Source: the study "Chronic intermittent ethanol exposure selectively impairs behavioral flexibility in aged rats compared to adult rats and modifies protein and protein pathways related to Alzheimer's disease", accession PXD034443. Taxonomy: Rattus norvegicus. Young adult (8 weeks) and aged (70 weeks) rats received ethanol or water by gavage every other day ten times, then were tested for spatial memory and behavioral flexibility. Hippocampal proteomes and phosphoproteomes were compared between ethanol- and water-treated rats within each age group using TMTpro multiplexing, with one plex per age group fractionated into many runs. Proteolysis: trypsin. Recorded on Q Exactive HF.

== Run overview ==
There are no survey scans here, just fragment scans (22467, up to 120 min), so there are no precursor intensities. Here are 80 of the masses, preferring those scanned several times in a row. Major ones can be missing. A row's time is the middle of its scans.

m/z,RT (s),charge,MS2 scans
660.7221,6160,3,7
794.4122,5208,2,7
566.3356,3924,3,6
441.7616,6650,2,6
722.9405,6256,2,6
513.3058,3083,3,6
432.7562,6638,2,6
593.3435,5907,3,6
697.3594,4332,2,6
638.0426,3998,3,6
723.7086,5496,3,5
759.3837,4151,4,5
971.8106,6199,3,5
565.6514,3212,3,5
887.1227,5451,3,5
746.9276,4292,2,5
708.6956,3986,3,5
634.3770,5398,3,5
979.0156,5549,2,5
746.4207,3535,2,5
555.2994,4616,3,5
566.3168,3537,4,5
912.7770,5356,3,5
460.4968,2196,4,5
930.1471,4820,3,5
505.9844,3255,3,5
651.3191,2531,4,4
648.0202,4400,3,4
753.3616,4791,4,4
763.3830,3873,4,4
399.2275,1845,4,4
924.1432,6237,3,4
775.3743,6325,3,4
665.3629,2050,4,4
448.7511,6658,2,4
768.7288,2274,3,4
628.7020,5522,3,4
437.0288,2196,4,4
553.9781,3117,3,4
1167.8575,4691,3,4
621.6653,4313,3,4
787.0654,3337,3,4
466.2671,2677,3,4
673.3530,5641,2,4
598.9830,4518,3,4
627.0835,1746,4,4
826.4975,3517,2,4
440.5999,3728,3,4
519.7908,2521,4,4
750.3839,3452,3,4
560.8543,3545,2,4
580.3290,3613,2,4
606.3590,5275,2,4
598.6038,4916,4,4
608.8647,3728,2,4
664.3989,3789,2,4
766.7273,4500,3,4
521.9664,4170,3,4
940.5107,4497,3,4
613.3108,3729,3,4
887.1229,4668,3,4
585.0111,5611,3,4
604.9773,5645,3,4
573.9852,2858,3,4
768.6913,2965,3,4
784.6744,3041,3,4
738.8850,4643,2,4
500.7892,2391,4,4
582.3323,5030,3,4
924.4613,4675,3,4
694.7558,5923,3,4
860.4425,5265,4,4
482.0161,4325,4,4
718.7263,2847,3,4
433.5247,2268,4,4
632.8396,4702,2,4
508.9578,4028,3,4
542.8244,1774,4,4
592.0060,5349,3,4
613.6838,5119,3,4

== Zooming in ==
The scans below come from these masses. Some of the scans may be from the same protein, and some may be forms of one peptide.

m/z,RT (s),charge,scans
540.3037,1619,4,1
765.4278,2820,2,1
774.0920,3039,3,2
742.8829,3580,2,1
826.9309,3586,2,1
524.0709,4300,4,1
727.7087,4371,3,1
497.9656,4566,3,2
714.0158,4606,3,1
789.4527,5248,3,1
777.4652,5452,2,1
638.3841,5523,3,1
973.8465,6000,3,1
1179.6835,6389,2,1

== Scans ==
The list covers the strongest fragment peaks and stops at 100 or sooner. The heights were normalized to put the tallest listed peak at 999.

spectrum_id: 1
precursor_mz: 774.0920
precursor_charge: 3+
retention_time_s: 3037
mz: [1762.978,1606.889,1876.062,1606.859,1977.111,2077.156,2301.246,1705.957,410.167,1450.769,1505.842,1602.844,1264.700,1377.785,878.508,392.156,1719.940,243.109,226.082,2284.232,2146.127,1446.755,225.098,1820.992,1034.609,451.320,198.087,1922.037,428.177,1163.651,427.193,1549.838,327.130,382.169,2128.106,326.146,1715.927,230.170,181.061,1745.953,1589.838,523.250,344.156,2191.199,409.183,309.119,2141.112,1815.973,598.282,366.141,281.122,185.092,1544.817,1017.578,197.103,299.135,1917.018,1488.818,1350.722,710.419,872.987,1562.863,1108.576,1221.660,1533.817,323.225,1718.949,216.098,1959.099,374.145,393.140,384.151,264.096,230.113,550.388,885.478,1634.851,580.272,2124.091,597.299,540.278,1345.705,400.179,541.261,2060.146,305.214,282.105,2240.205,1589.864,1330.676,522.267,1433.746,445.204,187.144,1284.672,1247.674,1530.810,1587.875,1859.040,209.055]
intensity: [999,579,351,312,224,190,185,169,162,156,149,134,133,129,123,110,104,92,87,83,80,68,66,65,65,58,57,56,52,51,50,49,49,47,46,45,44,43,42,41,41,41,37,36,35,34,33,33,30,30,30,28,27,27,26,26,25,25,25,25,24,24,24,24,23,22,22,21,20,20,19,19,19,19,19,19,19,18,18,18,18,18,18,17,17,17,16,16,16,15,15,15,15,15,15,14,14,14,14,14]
Ranked matches:
- QNTTLGVTQLTERPAC[Carbamidomethyl]VK[TMTpro]: near certain, 99%
Identified fragments:
m/z 198.087: internal NT-H2O
m/z 216.098: internal NT
m/z 225.098: b2-H2O
m/z 226.082: b2-NH3
m/z 230.113: internal TQ
m/z 243.109: b2
m/z 305.214: whole tag
m/z 326.146: b3-H2O
m/z 327.130: b3-NH3
m/z 344.156: b3
m/z 427.193: b4-H2O
m/z 428.177: b4-NH3
m/z 445.204: b4
m/z 451.320: y1
m/z 540.278: b5-H2O
m/z 541.261: b5-NH3
m/z 550.388: y2
m/z 597.299: b6-H2O
m/z 598.282: b6-NH3
m/z 710.419: y3
m/z 872.987: y13-H2O++
m/z 878.508: y5
m/z 1017.578: y6-NH3
m/z 1034.609: y6
m/z 1163.651: y7
m/z 1247.674: y8-NH3
m/z 1264.700: y8
m/z 1377.785: y9
m/z 1488.818: y10-NH3
m/z 1505.842: y10
m/z 1589.864: y11-NH3
m/z 1606.889: y11
m/z 1705.957: y12
m/z 1745.953: y13-NH3
m/z 1762.978: y13
m/z 1859.040: y14-NH3
m/z 1876.062: y14
m/z 1959.099: y15-H2O
m/z 1977.111: y15
m/z 2060.146: y16-H2O

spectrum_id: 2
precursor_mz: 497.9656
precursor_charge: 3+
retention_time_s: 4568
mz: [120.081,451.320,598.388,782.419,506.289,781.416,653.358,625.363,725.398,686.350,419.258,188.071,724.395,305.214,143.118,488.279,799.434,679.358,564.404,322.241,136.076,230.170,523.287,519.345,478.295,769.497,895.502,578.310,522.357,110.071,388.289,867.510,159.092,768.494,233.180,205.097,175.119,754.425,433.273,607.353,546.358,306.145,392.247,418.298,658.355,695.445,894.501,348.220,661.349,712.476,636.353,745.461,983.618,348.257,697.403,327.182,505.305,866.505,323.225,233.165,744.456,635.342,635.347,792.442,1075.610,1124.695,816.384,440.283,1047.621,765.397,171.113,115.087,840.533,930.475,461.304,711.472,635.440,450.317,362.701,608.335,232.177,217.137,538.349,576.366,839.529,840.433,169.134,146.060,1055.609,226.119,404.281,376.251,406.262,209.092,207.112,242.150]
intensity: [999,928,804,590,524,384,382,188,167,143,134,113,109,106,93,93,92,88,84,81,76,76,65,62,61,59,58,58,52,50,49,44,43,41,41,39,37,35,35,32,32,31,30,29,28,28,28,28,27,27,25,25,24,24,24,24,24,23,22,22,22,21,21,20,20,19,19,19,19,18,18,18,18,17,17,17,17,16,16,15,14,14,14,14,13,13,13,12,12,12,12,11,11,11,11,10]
Ranked matches:
- [TMTpro]-NSFAGLFK[TMTpro]: near certain, 99%
Identified fragments:
m/z 120.081: imm F
m/z 143.118: internal GL-CO
m/z 171.113: internal GL
m/z 242.150: internal AGL
m/z 305.214: whole tag
m/z 306.145: internal SFA
m/z 419.258: b1
m/z 451.320: y1
m/z 478.295: a2
m/z 488.279: b2-H2O
m/z 506.289: b2
m/z 598.388: y2
m/z 625.363: a3
m/z 635.347: b3-H2O
m/z 653.358: b3
m/z 711.472: y3
m/z 724.395: b4
m/z 768.494: y4
m/z 781.416: b5
m/z 839.529: y5
m/z 866.505: a6
m/z 894.501: b6

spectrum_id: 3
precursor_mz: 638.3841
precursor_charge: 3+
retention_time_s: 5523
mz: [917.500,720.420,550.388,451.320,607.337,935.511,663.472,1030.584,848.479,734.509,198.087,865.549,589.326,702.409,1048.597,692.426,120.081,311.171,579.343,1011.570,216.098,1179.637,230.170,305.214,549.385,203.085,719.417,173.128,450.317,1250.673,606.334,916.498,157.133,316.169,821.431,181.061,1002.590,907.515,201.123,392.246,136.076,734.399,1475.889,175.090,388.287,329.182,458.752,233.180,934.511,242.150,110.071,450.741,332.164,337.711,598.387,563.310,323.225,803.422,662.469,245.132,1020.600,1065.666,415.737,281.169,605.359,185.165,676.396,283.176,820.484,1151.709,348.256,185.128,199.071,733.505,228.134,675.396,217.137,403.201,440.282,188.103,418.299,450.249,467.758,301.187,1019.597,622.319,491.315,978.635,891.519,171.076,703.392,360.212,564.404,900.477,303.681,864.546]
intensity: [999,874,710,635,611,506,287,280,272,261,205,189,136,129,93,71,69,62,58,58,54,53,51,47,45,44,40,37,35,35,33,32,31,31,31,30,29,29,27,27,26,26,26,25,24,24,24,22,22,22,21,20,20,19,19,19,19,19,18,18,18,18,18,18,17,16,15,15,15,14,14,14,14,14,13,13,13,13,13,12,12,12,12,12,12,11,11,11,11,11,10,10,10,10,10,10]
Ranked matches:
- [TMTpro]-SNTIQSIMAIVK[TMTpro]: near certain, 99%
Identified fragments:
m/z 157.133: internal AI-CO
m/z 173.128: internal SI-CO
m/z 175.090: internal MA-CO
m/z 185.128: internal AI
m/z 188.103: internal NT-CO
m/z 198.087: internal NT-H2O
m/z 201.123: internal SI
m/z 203.085: internal MA
m/z 216.098: internal NT
m/z 217.137: internal IM-CO
m/z 242.150: internal IQ
m/z 245.132: internal IM
m/z 305.214: whole tag
m/z 311.171: internal NTI-H2O
m/z 316.169: internal IMA
m/z 329.182: internal NTI
m/z 332.164: internal SIM
m/z 392.246: b1
m/z 403.201: internal SIMA
m/z 451.320: y1
m/z 550.388: y2
m/z 579.343: a3
m/z 589.326: b3-H2O
m/z 607.337: b3
m/z 663.472: y3
m/z 692.426: a4
m/z 702.409: b4-H2O
m/z 703.392: b4-NH3
m/z 720.420: b4
m/z 734.509: y4
m/z 820.484: a5
m/z 848.479: b5
m/z 865.549: y5
m/z 907.515: a6
m/z 917.500: b6-H2O
m/z 935.511: b6
m/z 978.635: y6
m/z 1020.600: a7
m/z 1030.584: b7-H2O
m/z 1048.597: b7
m/z 1065.666: y7
m/z 1179.637: b8
m/z 1250.673: b9

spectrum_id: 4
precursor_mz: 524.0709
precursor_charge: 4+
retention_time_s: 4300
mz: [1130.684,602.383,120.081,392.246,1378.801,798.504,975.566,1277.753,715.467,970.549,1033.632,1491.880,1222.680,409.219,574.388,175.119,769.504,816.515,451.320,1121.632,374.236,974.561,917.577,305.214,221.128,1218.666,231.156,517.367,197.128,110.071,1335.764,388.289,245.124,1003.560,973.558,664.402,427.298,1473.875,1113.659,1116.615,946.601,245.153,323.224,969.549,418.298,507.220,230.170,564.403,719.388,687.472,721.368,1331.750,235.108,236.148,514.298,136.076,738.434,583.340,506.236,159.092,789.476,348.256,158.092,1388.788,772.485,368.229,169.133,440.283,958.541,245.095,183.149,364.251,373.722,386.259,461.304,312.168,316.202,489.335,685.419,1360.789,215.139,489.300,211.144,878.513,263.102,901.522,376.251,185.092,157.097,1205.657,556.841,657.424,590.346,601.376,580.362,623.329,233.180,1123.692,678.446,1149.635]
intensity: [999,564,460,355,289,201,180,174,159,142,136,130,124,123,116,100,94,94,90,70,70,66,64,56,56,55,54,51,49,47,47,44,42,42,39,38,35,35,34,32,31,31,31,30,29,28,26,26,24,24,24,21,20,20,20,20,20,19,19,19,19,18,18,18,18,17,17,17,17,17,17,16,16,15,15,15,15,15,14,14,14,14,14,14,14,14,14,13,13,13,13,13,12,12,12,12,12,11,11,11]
Ranked matches:
- [TMTpro]-SPLLTFPSK[TMTpro]EPLR: near certain, 99%
Identified fragments:
m/z 120.081: imm F
m/z 157.097: internal PS-CO
m/z 158.092: y1-NH3
m/z 175.119: y1
m/z 183.149: internal PL-CO
m/z 185.092: internal PS
m/z 197.128: internal LT-H2O
m/z 211.144: internal PL
m/z 215.139: internal LT
m/z 305.214: whole tag
m/z 316.202: y5+++
m/z 364.251: a1
m/z 368.229: y3-NH3
m/z 392.246: b1
m/z 461.304: a2
m/z 489.300: b2
m/z 514.298: y4
m/z 556.841: y7-H2O++
m/z 574.388: a3
m/z 602.383: b3
m/z 687.472: a4
m/z 715.467: b4
m/z 772.485: internal K[TMTpro]EPL
m/z 798.504: b5-H2O
m/z 816.515: b5
m/z 946.601: y5
m/z 1033.632: y6
m/z 1113.659: y7-NH3
m/z 1130.684: y7
m/z 1277.753: y8
m/z 1360.789: y9-H2O
m/z 1378.801: y9
m/z 1473.875: y10-H2O
m/z 1491.880: y10

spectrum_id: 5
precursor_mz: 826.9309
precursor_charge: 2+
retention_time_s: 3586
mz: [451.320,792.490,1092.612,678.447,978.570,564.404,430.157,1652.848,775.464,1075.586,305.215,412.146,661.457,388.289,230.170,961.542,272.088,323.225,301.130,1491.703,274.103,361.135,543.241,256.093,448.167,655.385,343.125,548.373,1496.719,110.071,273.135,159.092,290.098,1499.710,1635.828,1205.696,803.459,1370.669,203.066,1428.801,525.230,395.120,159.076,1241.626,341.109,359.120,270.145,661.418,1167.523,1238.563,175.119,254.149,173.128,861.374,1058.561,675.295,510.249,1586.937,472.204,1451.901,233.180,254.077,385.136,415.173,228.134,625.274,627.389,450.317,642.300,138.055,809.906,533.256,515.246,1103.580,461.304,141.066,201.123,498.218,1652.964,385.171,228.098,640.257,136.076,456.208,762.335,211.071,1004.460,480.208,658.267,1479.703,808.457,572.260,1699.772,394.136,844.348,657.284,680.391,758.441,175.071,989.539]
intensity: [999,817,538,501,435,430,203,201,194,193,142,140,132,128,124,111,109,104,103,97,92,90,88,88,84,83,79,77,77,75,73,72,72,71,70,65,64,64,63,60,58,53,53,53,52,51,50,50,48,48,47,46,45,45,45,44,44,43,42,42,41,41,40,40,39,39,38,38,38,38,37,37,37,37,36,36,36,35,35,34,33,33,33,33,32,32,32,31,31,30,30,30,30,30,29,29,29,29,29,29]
Ranked matches:
- ASDSSINWNNLK[TMTpro]: near certain, 99%
Identified fragments:
m/z 141.066: b2-H2O
m/z 159.076: b2
m/z 159.092: imm W
m/z 173.128: internal SI-CO
m/z 175.071: internal SS
m/z 201.123: internal SI
m/z 203.066: internal SD
m/z 228.134: internal IN
m/z 256.093: b3-H2O
m/z 272.088: internal SDS-H2O
m/z 273.135: internal NW-CO
m/z 274.103: b3
m/z 290.098: internal SDS
m/z 301.130: internal NW
m/z 305.215: whole tag
m/z 343.125: b4-H2O
m/z 361.135: b4
m/z 415.173: internal NWN
m/z 430.157: b5-H2O
m/z 448.167: b5
m/z 451.320: y1
m/z 543.241: b6-H2O
m/z 564.404: y2
m/z 657.284: b7-H2O
m/z 658.267: b7-NH3
m/z 661.418: y3-NH3
m/z 675.295: b7
m/z 678.447: y3
m/z 775.464: y4-NH3
m/z 792.490: y4
m/z 844.348: b8-NH3
m/z 861.374: b8
m/z 961.542: y5-NH3
m/z 978.570: y5
m/z 1075.586: y6-NH3
m/z 1092.612: y6
m/z 1205.696: y7
m/z 1652.848: precursor

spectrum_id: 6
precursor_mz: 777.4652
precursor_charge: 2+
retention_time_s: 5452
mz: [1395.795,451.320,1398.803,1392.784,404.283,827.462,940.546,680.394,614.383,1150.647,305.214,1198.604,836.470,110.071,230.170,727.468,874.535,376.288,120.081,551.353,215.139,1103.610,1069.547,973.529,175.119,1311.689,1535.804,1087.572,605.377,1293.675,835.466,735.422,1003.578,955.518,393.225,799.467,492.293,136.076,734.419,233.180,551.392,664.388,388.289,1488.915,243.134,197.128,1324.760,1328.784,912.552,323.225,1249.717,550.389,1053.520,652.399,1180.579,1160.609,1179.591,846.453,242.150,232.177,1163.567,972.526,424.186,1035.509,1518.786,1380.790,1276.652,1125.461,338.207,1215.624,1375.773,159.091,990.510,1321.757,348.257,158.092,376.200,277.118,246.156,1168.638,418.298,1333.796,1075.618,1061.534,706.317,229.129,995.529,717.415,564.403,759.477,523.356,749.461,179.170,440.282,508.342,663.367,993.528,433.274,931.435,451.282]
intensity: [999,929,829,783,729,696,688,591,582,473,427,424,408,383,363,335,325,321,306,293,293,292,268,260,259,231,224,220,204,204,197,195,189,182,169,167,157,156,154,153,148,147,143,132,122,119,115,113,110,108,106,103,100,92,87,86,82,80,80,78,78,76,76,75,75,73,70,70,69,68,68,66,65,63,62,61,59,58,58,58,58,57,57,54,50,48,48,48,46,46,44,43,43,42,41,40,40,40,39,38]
Ranked matches:
- [TMTpro]-VFEFLYK[TMTpro]: near certain, 99%
Identified fragments:
m/z 120.081: imm F
m/z 136.076: imm Y
m/z 305.214: whole tag
m/z 376.288: a1
m/z 404.283: b1
m/z 424.186: internal FEF
m/z 451.320: y1
m/z 523.356: a2
m/z 551.353: b2
m/z 614.383: y2
m/z 652.399: a3
m/z 680.394: b3
m/z 727.468: y3
m/z 799.467: a4
m/z 827.462: b4
m/z 874.535: y4
m/z 912.552: a5
m/z 940.546: b5
m/z 1003.578: y5
m/z 1075.618: a6
m/z 1103.610: b6
m/z 1150.647: y6

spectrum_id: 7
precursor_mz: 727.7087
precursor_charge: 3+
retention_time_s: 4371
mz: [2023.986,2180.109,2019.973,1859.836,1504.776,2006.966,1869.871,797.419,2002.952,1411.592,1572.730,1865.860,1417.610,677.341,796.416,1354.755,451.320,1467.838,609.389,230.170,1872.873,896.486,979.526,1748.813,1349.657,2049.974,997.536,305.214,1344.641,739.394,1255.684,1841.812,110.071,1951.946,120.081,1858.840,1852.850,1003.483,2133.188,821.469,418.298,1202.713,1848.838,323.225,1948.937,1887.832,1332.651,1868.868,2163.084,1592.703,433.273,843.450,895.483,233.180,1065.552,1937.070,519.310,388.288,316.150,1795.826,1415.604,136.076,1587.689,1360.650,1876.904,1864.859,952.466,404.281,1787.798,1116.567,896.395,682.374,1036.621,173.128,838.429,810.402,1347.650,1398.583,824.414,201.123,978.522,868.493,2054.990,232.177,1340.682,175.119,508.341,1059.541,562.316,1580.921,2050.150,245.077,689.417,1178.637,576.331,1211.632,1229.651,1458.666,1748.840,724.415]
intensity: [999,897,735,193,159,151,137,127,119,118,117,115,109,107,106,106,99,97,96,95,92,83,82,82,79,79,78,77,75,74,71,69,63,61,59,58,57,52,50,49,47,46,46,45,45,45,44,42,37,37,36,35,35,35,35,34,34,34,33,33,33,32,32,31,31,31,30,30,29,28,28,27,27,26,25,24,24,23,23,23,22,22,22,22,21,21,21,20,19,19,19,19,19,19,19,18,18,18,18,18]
Ranked matches:
- [TMTpro]-QEDFQLLC[Carbamidomethyl]PDGTK[TMTpro] plus a sodium ion in place of a proton (+21.982 Da), site not determined: toss-up, 40%
Identified fragments:
m/z 120.081: imm F
m/z 305.214: whole tag
m/z 433.273: b1
m/z 451.320: y1
m/z 562.316: b2
m/z 609.389: y3
m/z 677.341: b3
m/z 796.416: a4
m/z 810.402: y11++
m/z 824.414: b4
m/z 843.450: y5
m/z 952.466: b5
m/z 1003.483: y6
m/z 1065.552: b6
m/z 1116.567: y7
m/z 1178.637: b7
m/z 1211.632: y8-H2O
m/z 1229.651: y8
m/z 1340.682: y9-NH3
m/z 1504.776: y10
m/z 1572.730: b10
m/z 1748.840: y12

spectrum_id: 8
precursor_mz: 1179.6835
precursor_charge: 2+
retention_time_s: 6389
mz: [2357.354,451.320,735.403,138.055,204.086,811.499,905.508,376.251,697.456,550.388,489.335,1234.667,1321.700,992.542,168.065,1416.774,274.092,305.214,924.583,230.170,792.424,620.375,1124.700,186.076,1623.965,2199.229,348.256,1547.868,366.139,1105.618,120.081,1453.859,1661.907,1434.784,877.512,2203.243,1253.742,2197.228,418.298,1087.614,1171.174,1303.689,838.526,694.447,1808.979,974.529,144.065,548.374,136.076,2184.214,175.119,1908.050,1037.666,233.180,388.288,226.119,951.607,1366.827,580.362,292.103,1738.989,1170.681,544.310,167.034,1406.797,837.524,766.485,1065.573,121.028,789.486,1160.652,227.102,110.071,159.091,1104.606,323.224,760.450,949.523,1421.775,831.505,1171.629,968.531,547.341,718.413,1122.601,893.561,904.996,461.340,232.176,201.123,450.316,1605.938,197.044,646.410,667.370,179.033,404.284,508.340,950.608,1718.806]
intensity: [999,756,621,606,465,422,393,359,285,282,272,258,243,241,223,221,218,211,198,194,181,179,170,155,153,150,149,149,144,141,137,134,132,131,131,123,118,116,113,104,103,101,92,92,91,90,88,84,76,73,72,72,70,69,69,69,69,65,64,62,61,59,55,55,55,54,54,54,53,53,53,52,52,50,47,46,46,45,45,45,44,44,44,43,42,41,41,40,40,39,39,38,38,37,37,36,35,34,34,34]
Ranked matches:
- [TMTpro]-ALMDGLSLESLLNFVK[TMTpro]: near certain, 99%
Identified fragments:
m/z 120.081: imm F
m/z 201.123: internal LS
m/z 305.214: whole tag
m/z 348.256: a1
m/z 376.251: b1
m/z 451.320: y1
m/z 461.340: a2
m/z 489.335: b2
m/z 550.388: y2
m/z 620.375: b3
m/z 697.456: y3
m/z 735.403: b4
m/z 792.424: b5
m/z 811.499: y4
m/z 877.512: a6
m/z 905.508: b6
m/z 924.583: y5
m/z 974.529: b7-H2O
m/z 992.542: b7
m/z 1037.666: y6
m/z 1087.614: b8-H2O
m/z 1105.618: b8
m/z 1124.700: y7
m/z 1170.681: precursor-H2O++
m/z 1171.174: precursor-NH3++
m/z 1234.667: b9
m/z 1253.742: y8
m/z 1303.689: b10-H2O
m/z 1321.700: b10
m/z 1366.827: y9
m/z 1406.797: a11
m/z 1416.774: b11-H2O
m/z 1434.784: b11
m/z 1453.859: y10
m/z 1547.868: b12
m/z 1605.938: y12-H2O
m/z 1623.965: y12
m/z 1661.907: b13
m/z 1738.989: y13
m/z 1808.979: b14
m/z 1908.050: b15

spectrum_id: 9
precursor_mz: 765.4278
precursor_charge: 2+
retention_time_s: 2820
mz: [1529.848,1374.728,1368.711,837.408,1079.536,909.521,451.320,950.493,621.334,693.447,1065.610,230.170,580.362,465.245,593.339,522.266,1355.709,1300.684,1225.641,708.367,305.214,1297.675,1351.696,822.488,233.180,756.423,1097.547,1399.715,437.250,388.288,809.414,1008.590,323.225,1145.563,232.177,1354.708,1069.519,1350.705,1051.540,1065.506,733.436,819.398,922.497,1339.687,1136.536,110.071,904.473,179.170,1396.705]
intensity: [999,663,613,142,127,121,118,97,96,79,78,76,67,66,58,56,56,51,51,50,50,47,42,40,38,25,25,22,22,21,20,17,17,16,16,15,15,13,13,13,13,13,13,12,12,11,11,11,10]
Ranked matches:
- [TMTpro]-C[Carbamidomethyl]GVSELEK[TMTpro]: near certain, 99%
Identified fragments:
m/z 305.214: whole tag
m/z 437.250: a1
m/z 451.320: y1
m/z 465.245: b1
m/z 522.266: b2
m/z 580.362: y2
m/z 593.339: a3
m/z 621.334: b3
m/z 693.447: y3
m/z 708.367: b4
m/z 756.423: precursor-H2O++
m/z 809.414: a5
m/z 819.398: b5-H2O
m/z 822.488: y4
m/z 837.408: b5
m/z 909.521: y5
m/z 922.497: a6
m/z 950.493: b6
m/z 1008.590: y6
m/z 1051.540: a7
m/z 1065.610: y7
m/z 1079.536: b7
m/z 1529.848: precursor

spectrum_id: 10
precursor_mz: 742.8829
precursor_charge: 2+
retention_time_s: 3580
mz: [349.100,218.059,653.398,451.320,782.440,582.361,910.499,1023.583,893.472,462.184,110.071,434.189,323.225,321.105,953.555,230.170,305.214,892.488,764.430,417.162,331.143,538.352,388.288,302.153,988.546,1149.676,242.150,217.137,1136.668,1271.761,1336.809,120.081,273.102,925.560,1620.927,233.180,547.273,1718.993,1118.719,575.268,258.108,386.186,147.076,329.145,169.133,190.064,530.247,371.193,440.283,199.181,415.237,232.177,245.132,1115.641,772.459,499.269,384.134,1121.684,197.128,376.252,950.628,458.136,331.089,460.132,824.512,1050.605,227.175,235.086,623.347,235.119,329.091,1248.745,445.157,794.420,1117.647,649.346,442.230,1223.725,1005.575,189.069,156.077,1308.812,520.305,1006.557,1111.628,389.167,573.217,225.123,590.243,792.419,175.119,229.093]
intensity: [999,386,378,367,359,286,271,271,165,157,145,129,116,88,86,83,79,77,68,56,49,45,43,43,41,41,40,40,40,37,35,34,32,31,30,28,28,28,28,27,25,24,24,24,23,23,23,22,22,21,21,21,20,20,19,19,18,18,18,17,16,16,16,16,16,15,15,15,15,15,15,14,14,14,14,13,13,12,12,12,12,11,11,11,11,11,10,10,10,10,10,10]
Ranked matches:
- C[Carbamidomethyl]GMILQEAMK[TMTpro]: near certain, 99%
Identified fragments:
m/z 189.069: internal GM
m/z 190.064: a2
m/z 199.181: internal IL-CO
m/z 217.137: internal MI-CO
m/z 218.059: b2
m/z 227.175: internal IL
m/z 242.150: internal LQ
m/z 245.132: internal MI
m/z 258.108: internal QE
m/z 302.153: internal GMI
m/z 305.214: whole tag
m/z 321.105: a3
m/z 329.145: internal QEA
m/z 331.089: b3-H2O
m/z 349.100: b3
m/z 371.193: internal LQE
m/z 415.237: internal GMIL
m/z 434.189: a4
m/z 442.230: internal LQEA
m/z 451.320: y1
m/z 462.184: b4
m/z 547.273: a5
m/z 575.268: b5
m/z 582.361: y2
m/z 653.398: y3
m/z 764.430: y4-H2O
m/z 782.440: y4
m/z 892.488: y5-H2O
m/z 893.472: y5-NH3
m/z 910.499: y5
m/z 1005.575: y6-H2O
m/z 1006.557: y6-NH3
m/z 1023.583: y6
m/z 1136.668: y7

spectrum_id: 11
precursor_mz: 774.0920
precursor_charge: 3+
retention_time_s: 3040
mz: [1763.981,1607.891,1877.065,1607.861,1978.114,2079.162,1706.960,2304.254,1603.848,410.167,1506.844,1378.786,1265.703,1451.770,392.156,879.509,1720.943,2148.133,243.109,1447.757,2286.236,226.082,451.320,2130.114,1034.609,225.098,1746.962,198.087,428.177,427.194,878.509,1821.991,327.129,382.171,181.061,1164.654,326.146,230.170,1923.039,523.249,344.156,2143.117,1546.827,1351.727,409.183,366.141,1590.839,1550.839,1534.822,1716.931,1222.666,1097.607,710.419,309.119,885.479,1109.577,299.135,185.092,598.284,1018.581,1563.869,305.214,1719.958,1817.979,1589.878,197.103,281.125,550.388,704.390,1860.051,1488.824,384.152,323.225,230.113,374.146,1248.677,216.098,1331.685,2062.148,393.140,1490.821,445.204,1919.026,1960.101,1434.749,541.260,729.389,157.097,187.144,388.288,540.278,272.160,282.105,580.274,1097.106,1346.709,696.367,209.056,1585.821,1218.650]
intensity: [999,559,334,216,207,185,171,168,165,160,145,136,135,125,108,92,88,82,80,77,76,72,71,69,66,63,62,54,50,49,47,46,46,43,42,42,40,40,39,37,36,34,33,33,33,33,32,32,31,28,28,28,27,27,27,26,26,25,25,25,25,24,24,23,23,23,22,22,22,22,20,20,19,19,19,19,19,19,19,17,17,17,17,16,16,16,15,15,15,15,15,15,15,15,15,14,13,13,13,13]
The same precursor as scan 1 and at about the same time. The peaks in common include scan 1's b2, b3, b4, y1, y2, y3, y5 and y6.
Ranked matches:
- QNTTLGVTQLTERPAC[Carbamidomethyl]VK[TMTpro]: very likely, 90%
Identified fragments:
m/z 225.098: b2-H2O
m/z 226.082: b2-NH3
m/z 243.109: b2
m/z 305.214: whole tag
m/z 326.146: b3-H2O
m/z 327.129: b3-NH3
m/z 344.156: b3
m/z 427.194: b4-H2O
m/z 428.177: b4-NH3
m/z 445.204: b4
m/z 451.320: y1
m/z 540.278: b5-H2O
m/z 541.260: b5-NH3
m/z 550.388: y2
m/z 598.284: b6-NH3
m/z 696.367: b7-H2O
m/z 710.419: y3
m/z 878.509: y5
m/z 1034.609: y6
m/z 1488.824: y10-NH3
m/z 1960.101: y15-NH3

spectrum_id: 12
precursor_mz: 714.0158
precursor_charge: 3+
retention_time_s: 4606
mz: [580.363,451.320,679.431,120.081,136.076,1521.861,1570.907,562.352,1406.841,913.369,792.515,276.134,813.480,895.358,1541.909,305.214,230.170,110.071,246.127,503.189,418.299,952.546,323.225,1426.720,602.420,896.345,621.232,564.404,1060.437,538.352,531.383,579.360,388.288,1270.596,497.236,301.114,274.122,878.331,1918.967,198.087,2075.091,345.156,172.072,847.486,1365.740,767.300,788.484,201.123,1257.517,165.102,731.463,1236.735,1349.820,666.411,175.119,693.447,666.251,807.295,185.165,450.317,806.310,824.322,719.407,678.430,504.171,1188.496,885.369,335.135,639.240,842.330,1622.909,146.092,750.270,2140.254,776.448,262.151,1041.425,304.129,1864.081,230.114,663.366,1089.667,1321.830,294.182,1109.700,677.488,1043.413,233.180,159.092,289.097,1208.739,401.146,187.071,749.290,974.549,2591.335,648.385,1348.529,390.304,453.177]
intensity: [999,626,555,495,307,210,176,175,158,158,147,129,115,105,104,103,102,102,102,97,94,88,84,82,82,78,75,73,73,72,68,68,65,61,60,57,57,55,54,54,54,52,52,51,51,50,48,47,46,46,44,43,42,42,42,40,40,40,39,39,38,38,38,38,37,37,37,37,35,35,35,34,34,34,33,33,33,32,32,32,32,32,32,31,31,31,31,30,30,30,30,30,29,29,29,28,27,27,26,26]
Ranked matches:
- EGYNGYTGAFQC[Carbamidomethyl]LVEK[TMTpro]: near certain, 99%
Identified fragments:
m/z 120.081: imm F
m/z 136.076: imm Y
m/z 172.072: internal NG
m/z 187.071: b2
m/z 230.114: internal TGA
m/z 246.127: internal C[Carbamidomethyl]L-CO
m/z 274.122: internal C[Carbamidomethyl]L
m/z 276.134: internal FQ
m/z 289.097: internal QC[Carbamidomethyl]
m/z 305.214: whole tag
m/z 335.135: internal GYN
m/z 451.320: y1
m/z 503.189: b5-H2O
m/z 504.171: b5-NH3
m/z 562.352: y2-H2O
m/z 580.363: y2
m/z 666.251: b6-H2O
m/z 679.431: y3
m/z 767.300: b7-H2O
m/z 792.515: y4
m/z 824.322: b8-H2O
m/z 842.330: b8
m/z 885.369: a9
m/z 895.358: b9-H2O
m/z 896.345: b9-NH3
m/z 913.369: b9
m/z 952.546: y5
m/z 1043.413: b10-NH3
m/z 1060.437: b10
m/z 1188.496: b11
m/z 1348.529: b12

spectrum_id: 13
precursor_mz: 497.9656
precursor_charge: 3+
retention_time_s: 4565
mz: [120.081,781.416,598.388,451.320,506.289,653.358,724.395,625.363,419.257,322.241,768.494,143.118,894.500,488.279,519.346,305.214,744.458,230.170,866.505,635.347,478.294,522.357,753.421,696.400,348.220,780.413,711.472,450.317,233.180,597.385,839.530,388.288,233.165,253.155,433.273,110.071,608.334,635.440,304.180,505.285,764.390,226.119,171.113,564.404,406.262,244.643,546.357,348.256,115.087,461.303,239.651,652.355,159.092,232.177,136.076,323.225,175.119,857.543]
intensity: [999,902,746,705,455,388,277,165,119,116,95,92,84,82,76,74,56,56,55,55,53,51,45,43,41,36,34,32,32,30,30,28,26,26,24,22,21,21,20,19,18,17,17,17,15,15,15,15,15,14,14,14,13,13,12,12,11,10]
Same precursor as scan 2 and at about the same time. Shared peaks include that scan's b4, b5, b6, y1, y2, y3, y4 and y5.
Ranked matches:
- [TMTpro]-NSFAGLFK[TMTpro]: near certain, 99%
Identified fragments:
m/z 120.081: imm F
m/z 143.118: internal GL-CO
m/z 171.113: internal GL
m/z 305.214: whole tag
m/z 419.257: b1
m/z 451.320: y1
m/z 478.294: a2
m/z 488.279: b2-H2O
m/z 506.289: b2
m/z 598.388: y2
m/z 625.363: a3
m/z 635.347: b3-H2O
m/z 653.358: b3
m/z 696.400: a4
m/z 711.472: y3
m/z 724.395: b4
m/z 753.421: a5
m/z 764.390: b5-NH3
m/z 768.494: y4
m/z 781.416: b5
m/z 839.530: y5
m/z 866.505: a6
m/z 894.500: b6

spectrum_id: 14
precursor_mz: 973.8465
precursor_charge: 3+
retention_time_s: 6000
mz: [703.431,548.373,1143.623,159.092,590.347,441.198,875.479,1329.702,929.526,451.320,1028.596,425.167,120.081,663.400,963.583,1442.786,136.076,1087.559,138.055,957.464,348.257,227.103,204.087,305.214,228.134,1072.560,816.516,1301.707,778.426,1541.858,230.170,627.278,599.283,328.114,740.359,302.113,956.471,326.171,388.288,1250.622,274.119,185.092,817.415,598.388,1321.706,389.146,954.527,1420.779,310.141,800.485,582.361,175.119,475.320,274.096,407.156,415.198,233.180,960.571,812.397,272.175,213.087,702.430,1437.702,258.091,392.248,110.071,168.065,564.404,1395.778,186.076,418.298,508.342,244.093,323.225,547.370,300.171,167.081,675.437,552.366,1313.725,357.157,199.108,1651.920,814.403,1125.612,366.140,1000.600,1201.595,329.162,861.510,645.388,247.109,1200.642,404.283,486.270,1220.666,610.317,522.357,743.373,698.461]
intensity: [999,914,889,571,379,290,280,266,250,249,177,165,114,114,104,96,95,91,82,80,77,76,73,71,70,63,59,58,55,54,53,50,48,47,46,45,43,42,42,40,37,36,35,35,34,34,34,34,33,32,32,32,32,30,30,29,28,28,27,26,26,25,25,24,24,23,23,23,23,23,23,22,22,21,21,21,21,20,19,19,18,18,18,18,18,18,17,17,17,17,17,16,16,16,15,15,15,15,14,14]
Ranked matches:
- [TMTpro]-GLDIPEVDWIVQYDPPDDPK[TMTpro]: near certain, 99%
Identified fragments:
m/z 136.076: imm Y
m/z 159.092: imm W
m/z 185.092: internal DP-CO
m/z 199.108: internal PE-CO
m/z 213.087: internal DP
m/z 227.103: internal PE
m/z 228.134: internal VQ
m/z 272.175: internal WI-CO
m/z 274.119: internal DW-CO
m/z 300.171: internal WI
m/z 302.113: internal DW
m/z 305.214: whole tag
m/z 310.141: internal DPP
m/z 326.171: internal DIP
m/z 328.114: internal PDD
m/z 407.156: internal QYD
m/z 415.198: internal DWI
m/z 425.167: internal DPPD
m/z 441.198: internal PEVD
m/z 451.320: y1
m/z 475.320: b2
m/z 548.373: y2
m/z 590.347: b3
m/z 627.278: internal PEVDW
m/z 645.388: y3-H2O
m/z 663.400: y3
m/z 675.437: a4
m/z 703.431: b4
m/z 740.359: internal PEVDWI
m/z 778.426: y4
m/z 800.485: b5
m/z 875.479: y5
m/z 929.526: b6
m/z 954.527: y6-H2O
m/z 1000.600: a7
m/z 1028.596: b7
m/z 1087.559: y7
m/z 1125.612: b8-H2O
m/z 1143.623: b8
m/z 1250.622: y8
m/z 1301.707: a9
m/z 1329.702: b9
m/z 1442.786: b10
m/z 1541.858: b11

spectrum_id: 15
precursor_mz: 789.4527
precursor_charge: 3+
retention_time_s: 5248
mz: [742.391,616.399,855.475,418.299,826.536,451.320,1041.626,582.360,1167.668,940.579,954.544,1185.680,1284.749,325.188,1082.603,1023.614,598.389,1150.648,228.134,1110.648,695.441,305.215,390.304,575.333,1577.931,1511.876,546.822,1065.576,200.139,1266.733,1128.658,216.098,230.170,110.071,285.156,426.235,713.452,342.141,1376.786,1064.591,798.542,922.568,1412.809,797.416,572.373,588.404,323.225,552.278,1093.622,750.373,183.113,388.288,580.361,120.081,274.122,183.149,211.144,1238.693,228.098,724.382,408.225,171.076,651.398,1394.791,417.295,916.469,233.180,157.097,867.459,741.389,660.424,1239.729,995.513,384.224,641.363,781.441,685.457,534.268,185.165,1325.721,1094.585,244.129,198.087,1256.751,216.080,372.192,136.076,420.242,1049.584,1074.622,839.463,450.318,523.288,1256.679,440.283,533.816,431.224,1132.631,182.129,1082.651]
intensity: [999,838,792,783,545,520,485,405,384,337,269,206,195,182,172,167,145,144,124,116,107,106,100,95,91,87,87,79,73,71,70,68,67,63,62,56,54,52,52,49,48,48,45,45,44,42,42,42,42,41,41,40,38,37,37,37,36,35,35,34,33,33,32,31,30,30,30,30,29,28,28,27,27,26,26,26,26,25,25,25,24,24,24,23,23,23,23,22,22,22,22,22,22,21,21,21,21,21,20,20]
Ranked matches:
- [TMTpro]-IPTPLNTSGVQVIC[Carbamidomethyl]MK[TMTpro]: near certain, 99%
Identified fragments:
m/z 157.097: internal GV
m/z 183.149: internal PL-CO
m/z 198.087: internal NT-H2O
m/z 200.139: internal LN-CO
m/z 211.144: internal PL
m/z 216.098: internal NT
m/z 228.134: internal LN
m/z 244.129: internal SGV
m/z 274.122: internal IC[Carbamidomethyl]
m/z 285.156: internal GVQ
m/z 305.215: whole tag
m/z 325.188: internal PLN
m/z 384.224: internal GVQV
m/z 390.304: a1
m/z 418.299: b1
m/z 426.235: internal TPLN
m/z 451.320: y1
m/z 523.288: internal PTPLN
m/z 582.360: y2
m/z 588.404: a3
m/z 598.389: b3-H2O
m/z 616.399: b3
m/z 685.457: a4
m/z 695.441: b4-H2O
m/z 713.452: b4
m/z 724.382: y3-H2O
m/z 742.391: y3
m/z 798.542: a5
m/z 826.536: b5
m/z 855.475: y4
m/z 867.459: y13-NH3++
m/z 922.568: b6-H2O
m/z 940.579: b6
m/z 954.544: y5
m/z 1023.614: b7-H2O
m/z 1041.626: b7
m/z 1065.576: y6-NH3
m/z 1082.603: y6
m/z 1110.648: b8-H2O
m/z 1128.658: b8
m/z 1167.668: b9-H2O
m/z 1185.680: b9
m/z 1238.693: y8
m/z 1256.751: a10
m/z 1266.733: b10-H2O
m/z 1284.749: b10
m/z 1325.721: y9
m/z 1394.791: b11-H2O
m/z 1412.809: b11
m/z 1511.876: b12

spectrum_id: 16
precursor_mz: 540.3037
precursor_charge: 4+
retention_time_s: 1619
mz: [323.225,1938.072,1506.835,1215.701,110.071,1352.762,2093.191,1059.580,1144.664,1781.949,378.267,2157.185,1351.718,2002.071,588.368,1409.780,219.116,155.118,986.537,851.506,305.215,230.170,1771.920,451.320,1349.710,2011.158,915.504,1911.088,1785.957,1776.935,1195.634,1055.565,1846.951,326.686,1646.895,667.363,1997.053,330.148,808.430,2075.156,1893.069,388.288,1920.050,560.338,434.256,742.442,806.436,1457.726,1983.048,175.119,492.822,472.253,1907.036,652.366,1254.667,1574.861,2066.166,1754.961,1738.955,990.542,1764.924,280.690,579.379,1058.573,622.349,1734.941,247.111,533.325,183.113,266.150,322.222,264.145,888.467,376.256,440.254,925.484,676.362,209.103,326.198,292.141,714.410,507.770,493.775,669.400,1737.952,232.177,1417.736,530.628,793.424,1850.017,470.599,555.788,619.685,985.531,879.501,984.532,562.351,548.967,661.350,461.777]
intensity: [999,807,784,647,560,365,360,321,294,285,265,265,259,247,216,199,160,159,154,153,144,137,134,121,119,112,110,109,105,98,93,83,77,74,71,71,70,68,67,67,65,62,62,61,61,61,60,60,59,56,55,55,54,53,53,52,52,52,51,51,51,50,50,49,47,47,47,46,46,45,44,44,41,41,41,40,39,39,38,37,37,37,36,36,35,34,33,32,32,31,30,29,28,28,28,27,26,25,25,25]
Ranked matches: unidentified

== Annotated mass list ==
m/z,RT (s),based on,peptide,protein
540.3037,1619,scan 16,unknown,-
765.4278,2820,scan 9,[TMTpro]-C[Carbamidomethyl]GVSELEK[TMTpro],Pi4ka
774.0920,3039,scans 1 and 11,QNTTLGVTQLTERPAC[Carbamidomethyl]VK[TMTpro],Pi4ka
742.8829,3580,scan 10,C[Carbamidomethyl]GMILQEAMK[TMTpro],Pi4ka
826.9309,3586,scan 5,ASDSSINWNNLK[TMTpro],Tf
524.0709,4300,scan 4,[TMTpro]-SPLLTFPSK[TMTpro]EPLR,Pi4ka
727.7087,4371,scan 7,"[TMTpro]-QEDFQLLC[Carbamidomethyl]PDGTK[TMTpro] and a sodium ion in place of a proton (+21.982 Da), position not fixed by the fragments (only a guess)","Tf, if the peptide is right"
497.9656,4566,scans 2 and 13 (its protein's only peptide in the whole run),[TMTpro]-NSFAGLFK[TMTpro],Lrrtm1 (rests on one peptide)
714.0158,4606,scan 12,EGYNGYTGAFQC[Carbamidomethyl]LVEK[TMTpro],Tf
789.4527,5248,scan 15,[TMTpro]-IPTPLNTSGVQVIC[Carbamidomethyl]MK[TMTpro],Ap2m1
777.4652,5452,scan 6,[TMTpro]-VFEFLYK[TMTpro],Ap2m1
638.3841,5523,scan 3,[TMTpro]-SNTIQSIMAIVK[TMTpro],Gnai2
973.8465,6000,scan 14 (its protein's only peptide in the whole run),[TMTpro]-GLDIPEVDWIVQYDPPDDPK[TMTpro],Ddx18 (rests on one peptide)
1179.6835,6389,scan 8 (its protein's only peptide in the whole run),[TMTpro]-ALMDGLSLESLLNFVK[TMTpro],Nrdc (rests on one peptide)

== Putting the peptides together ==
- Scans 1, 4, 9, 10 and 11: 4 peptides of Phosphatidylinositol 4-kinase alpha (Pi4ka, O08662). These scans cover residues 824-836, 1055-1064, 1110-1127 and 1806-1813 of its 2096 residues.
- Scans 5 and 12: 2 peptides of Serotransferrin (Tf, P12346). These scans cover residues 455-466 and 531-546 of its 698 residues. Scan 7 may belong here too.
- Scans 6 and 15: 2 peptides of AP-2 complex subunit mu (Ap2m1, P84092). These scans cover residues 78-84 and 324-339 of its 435 residues.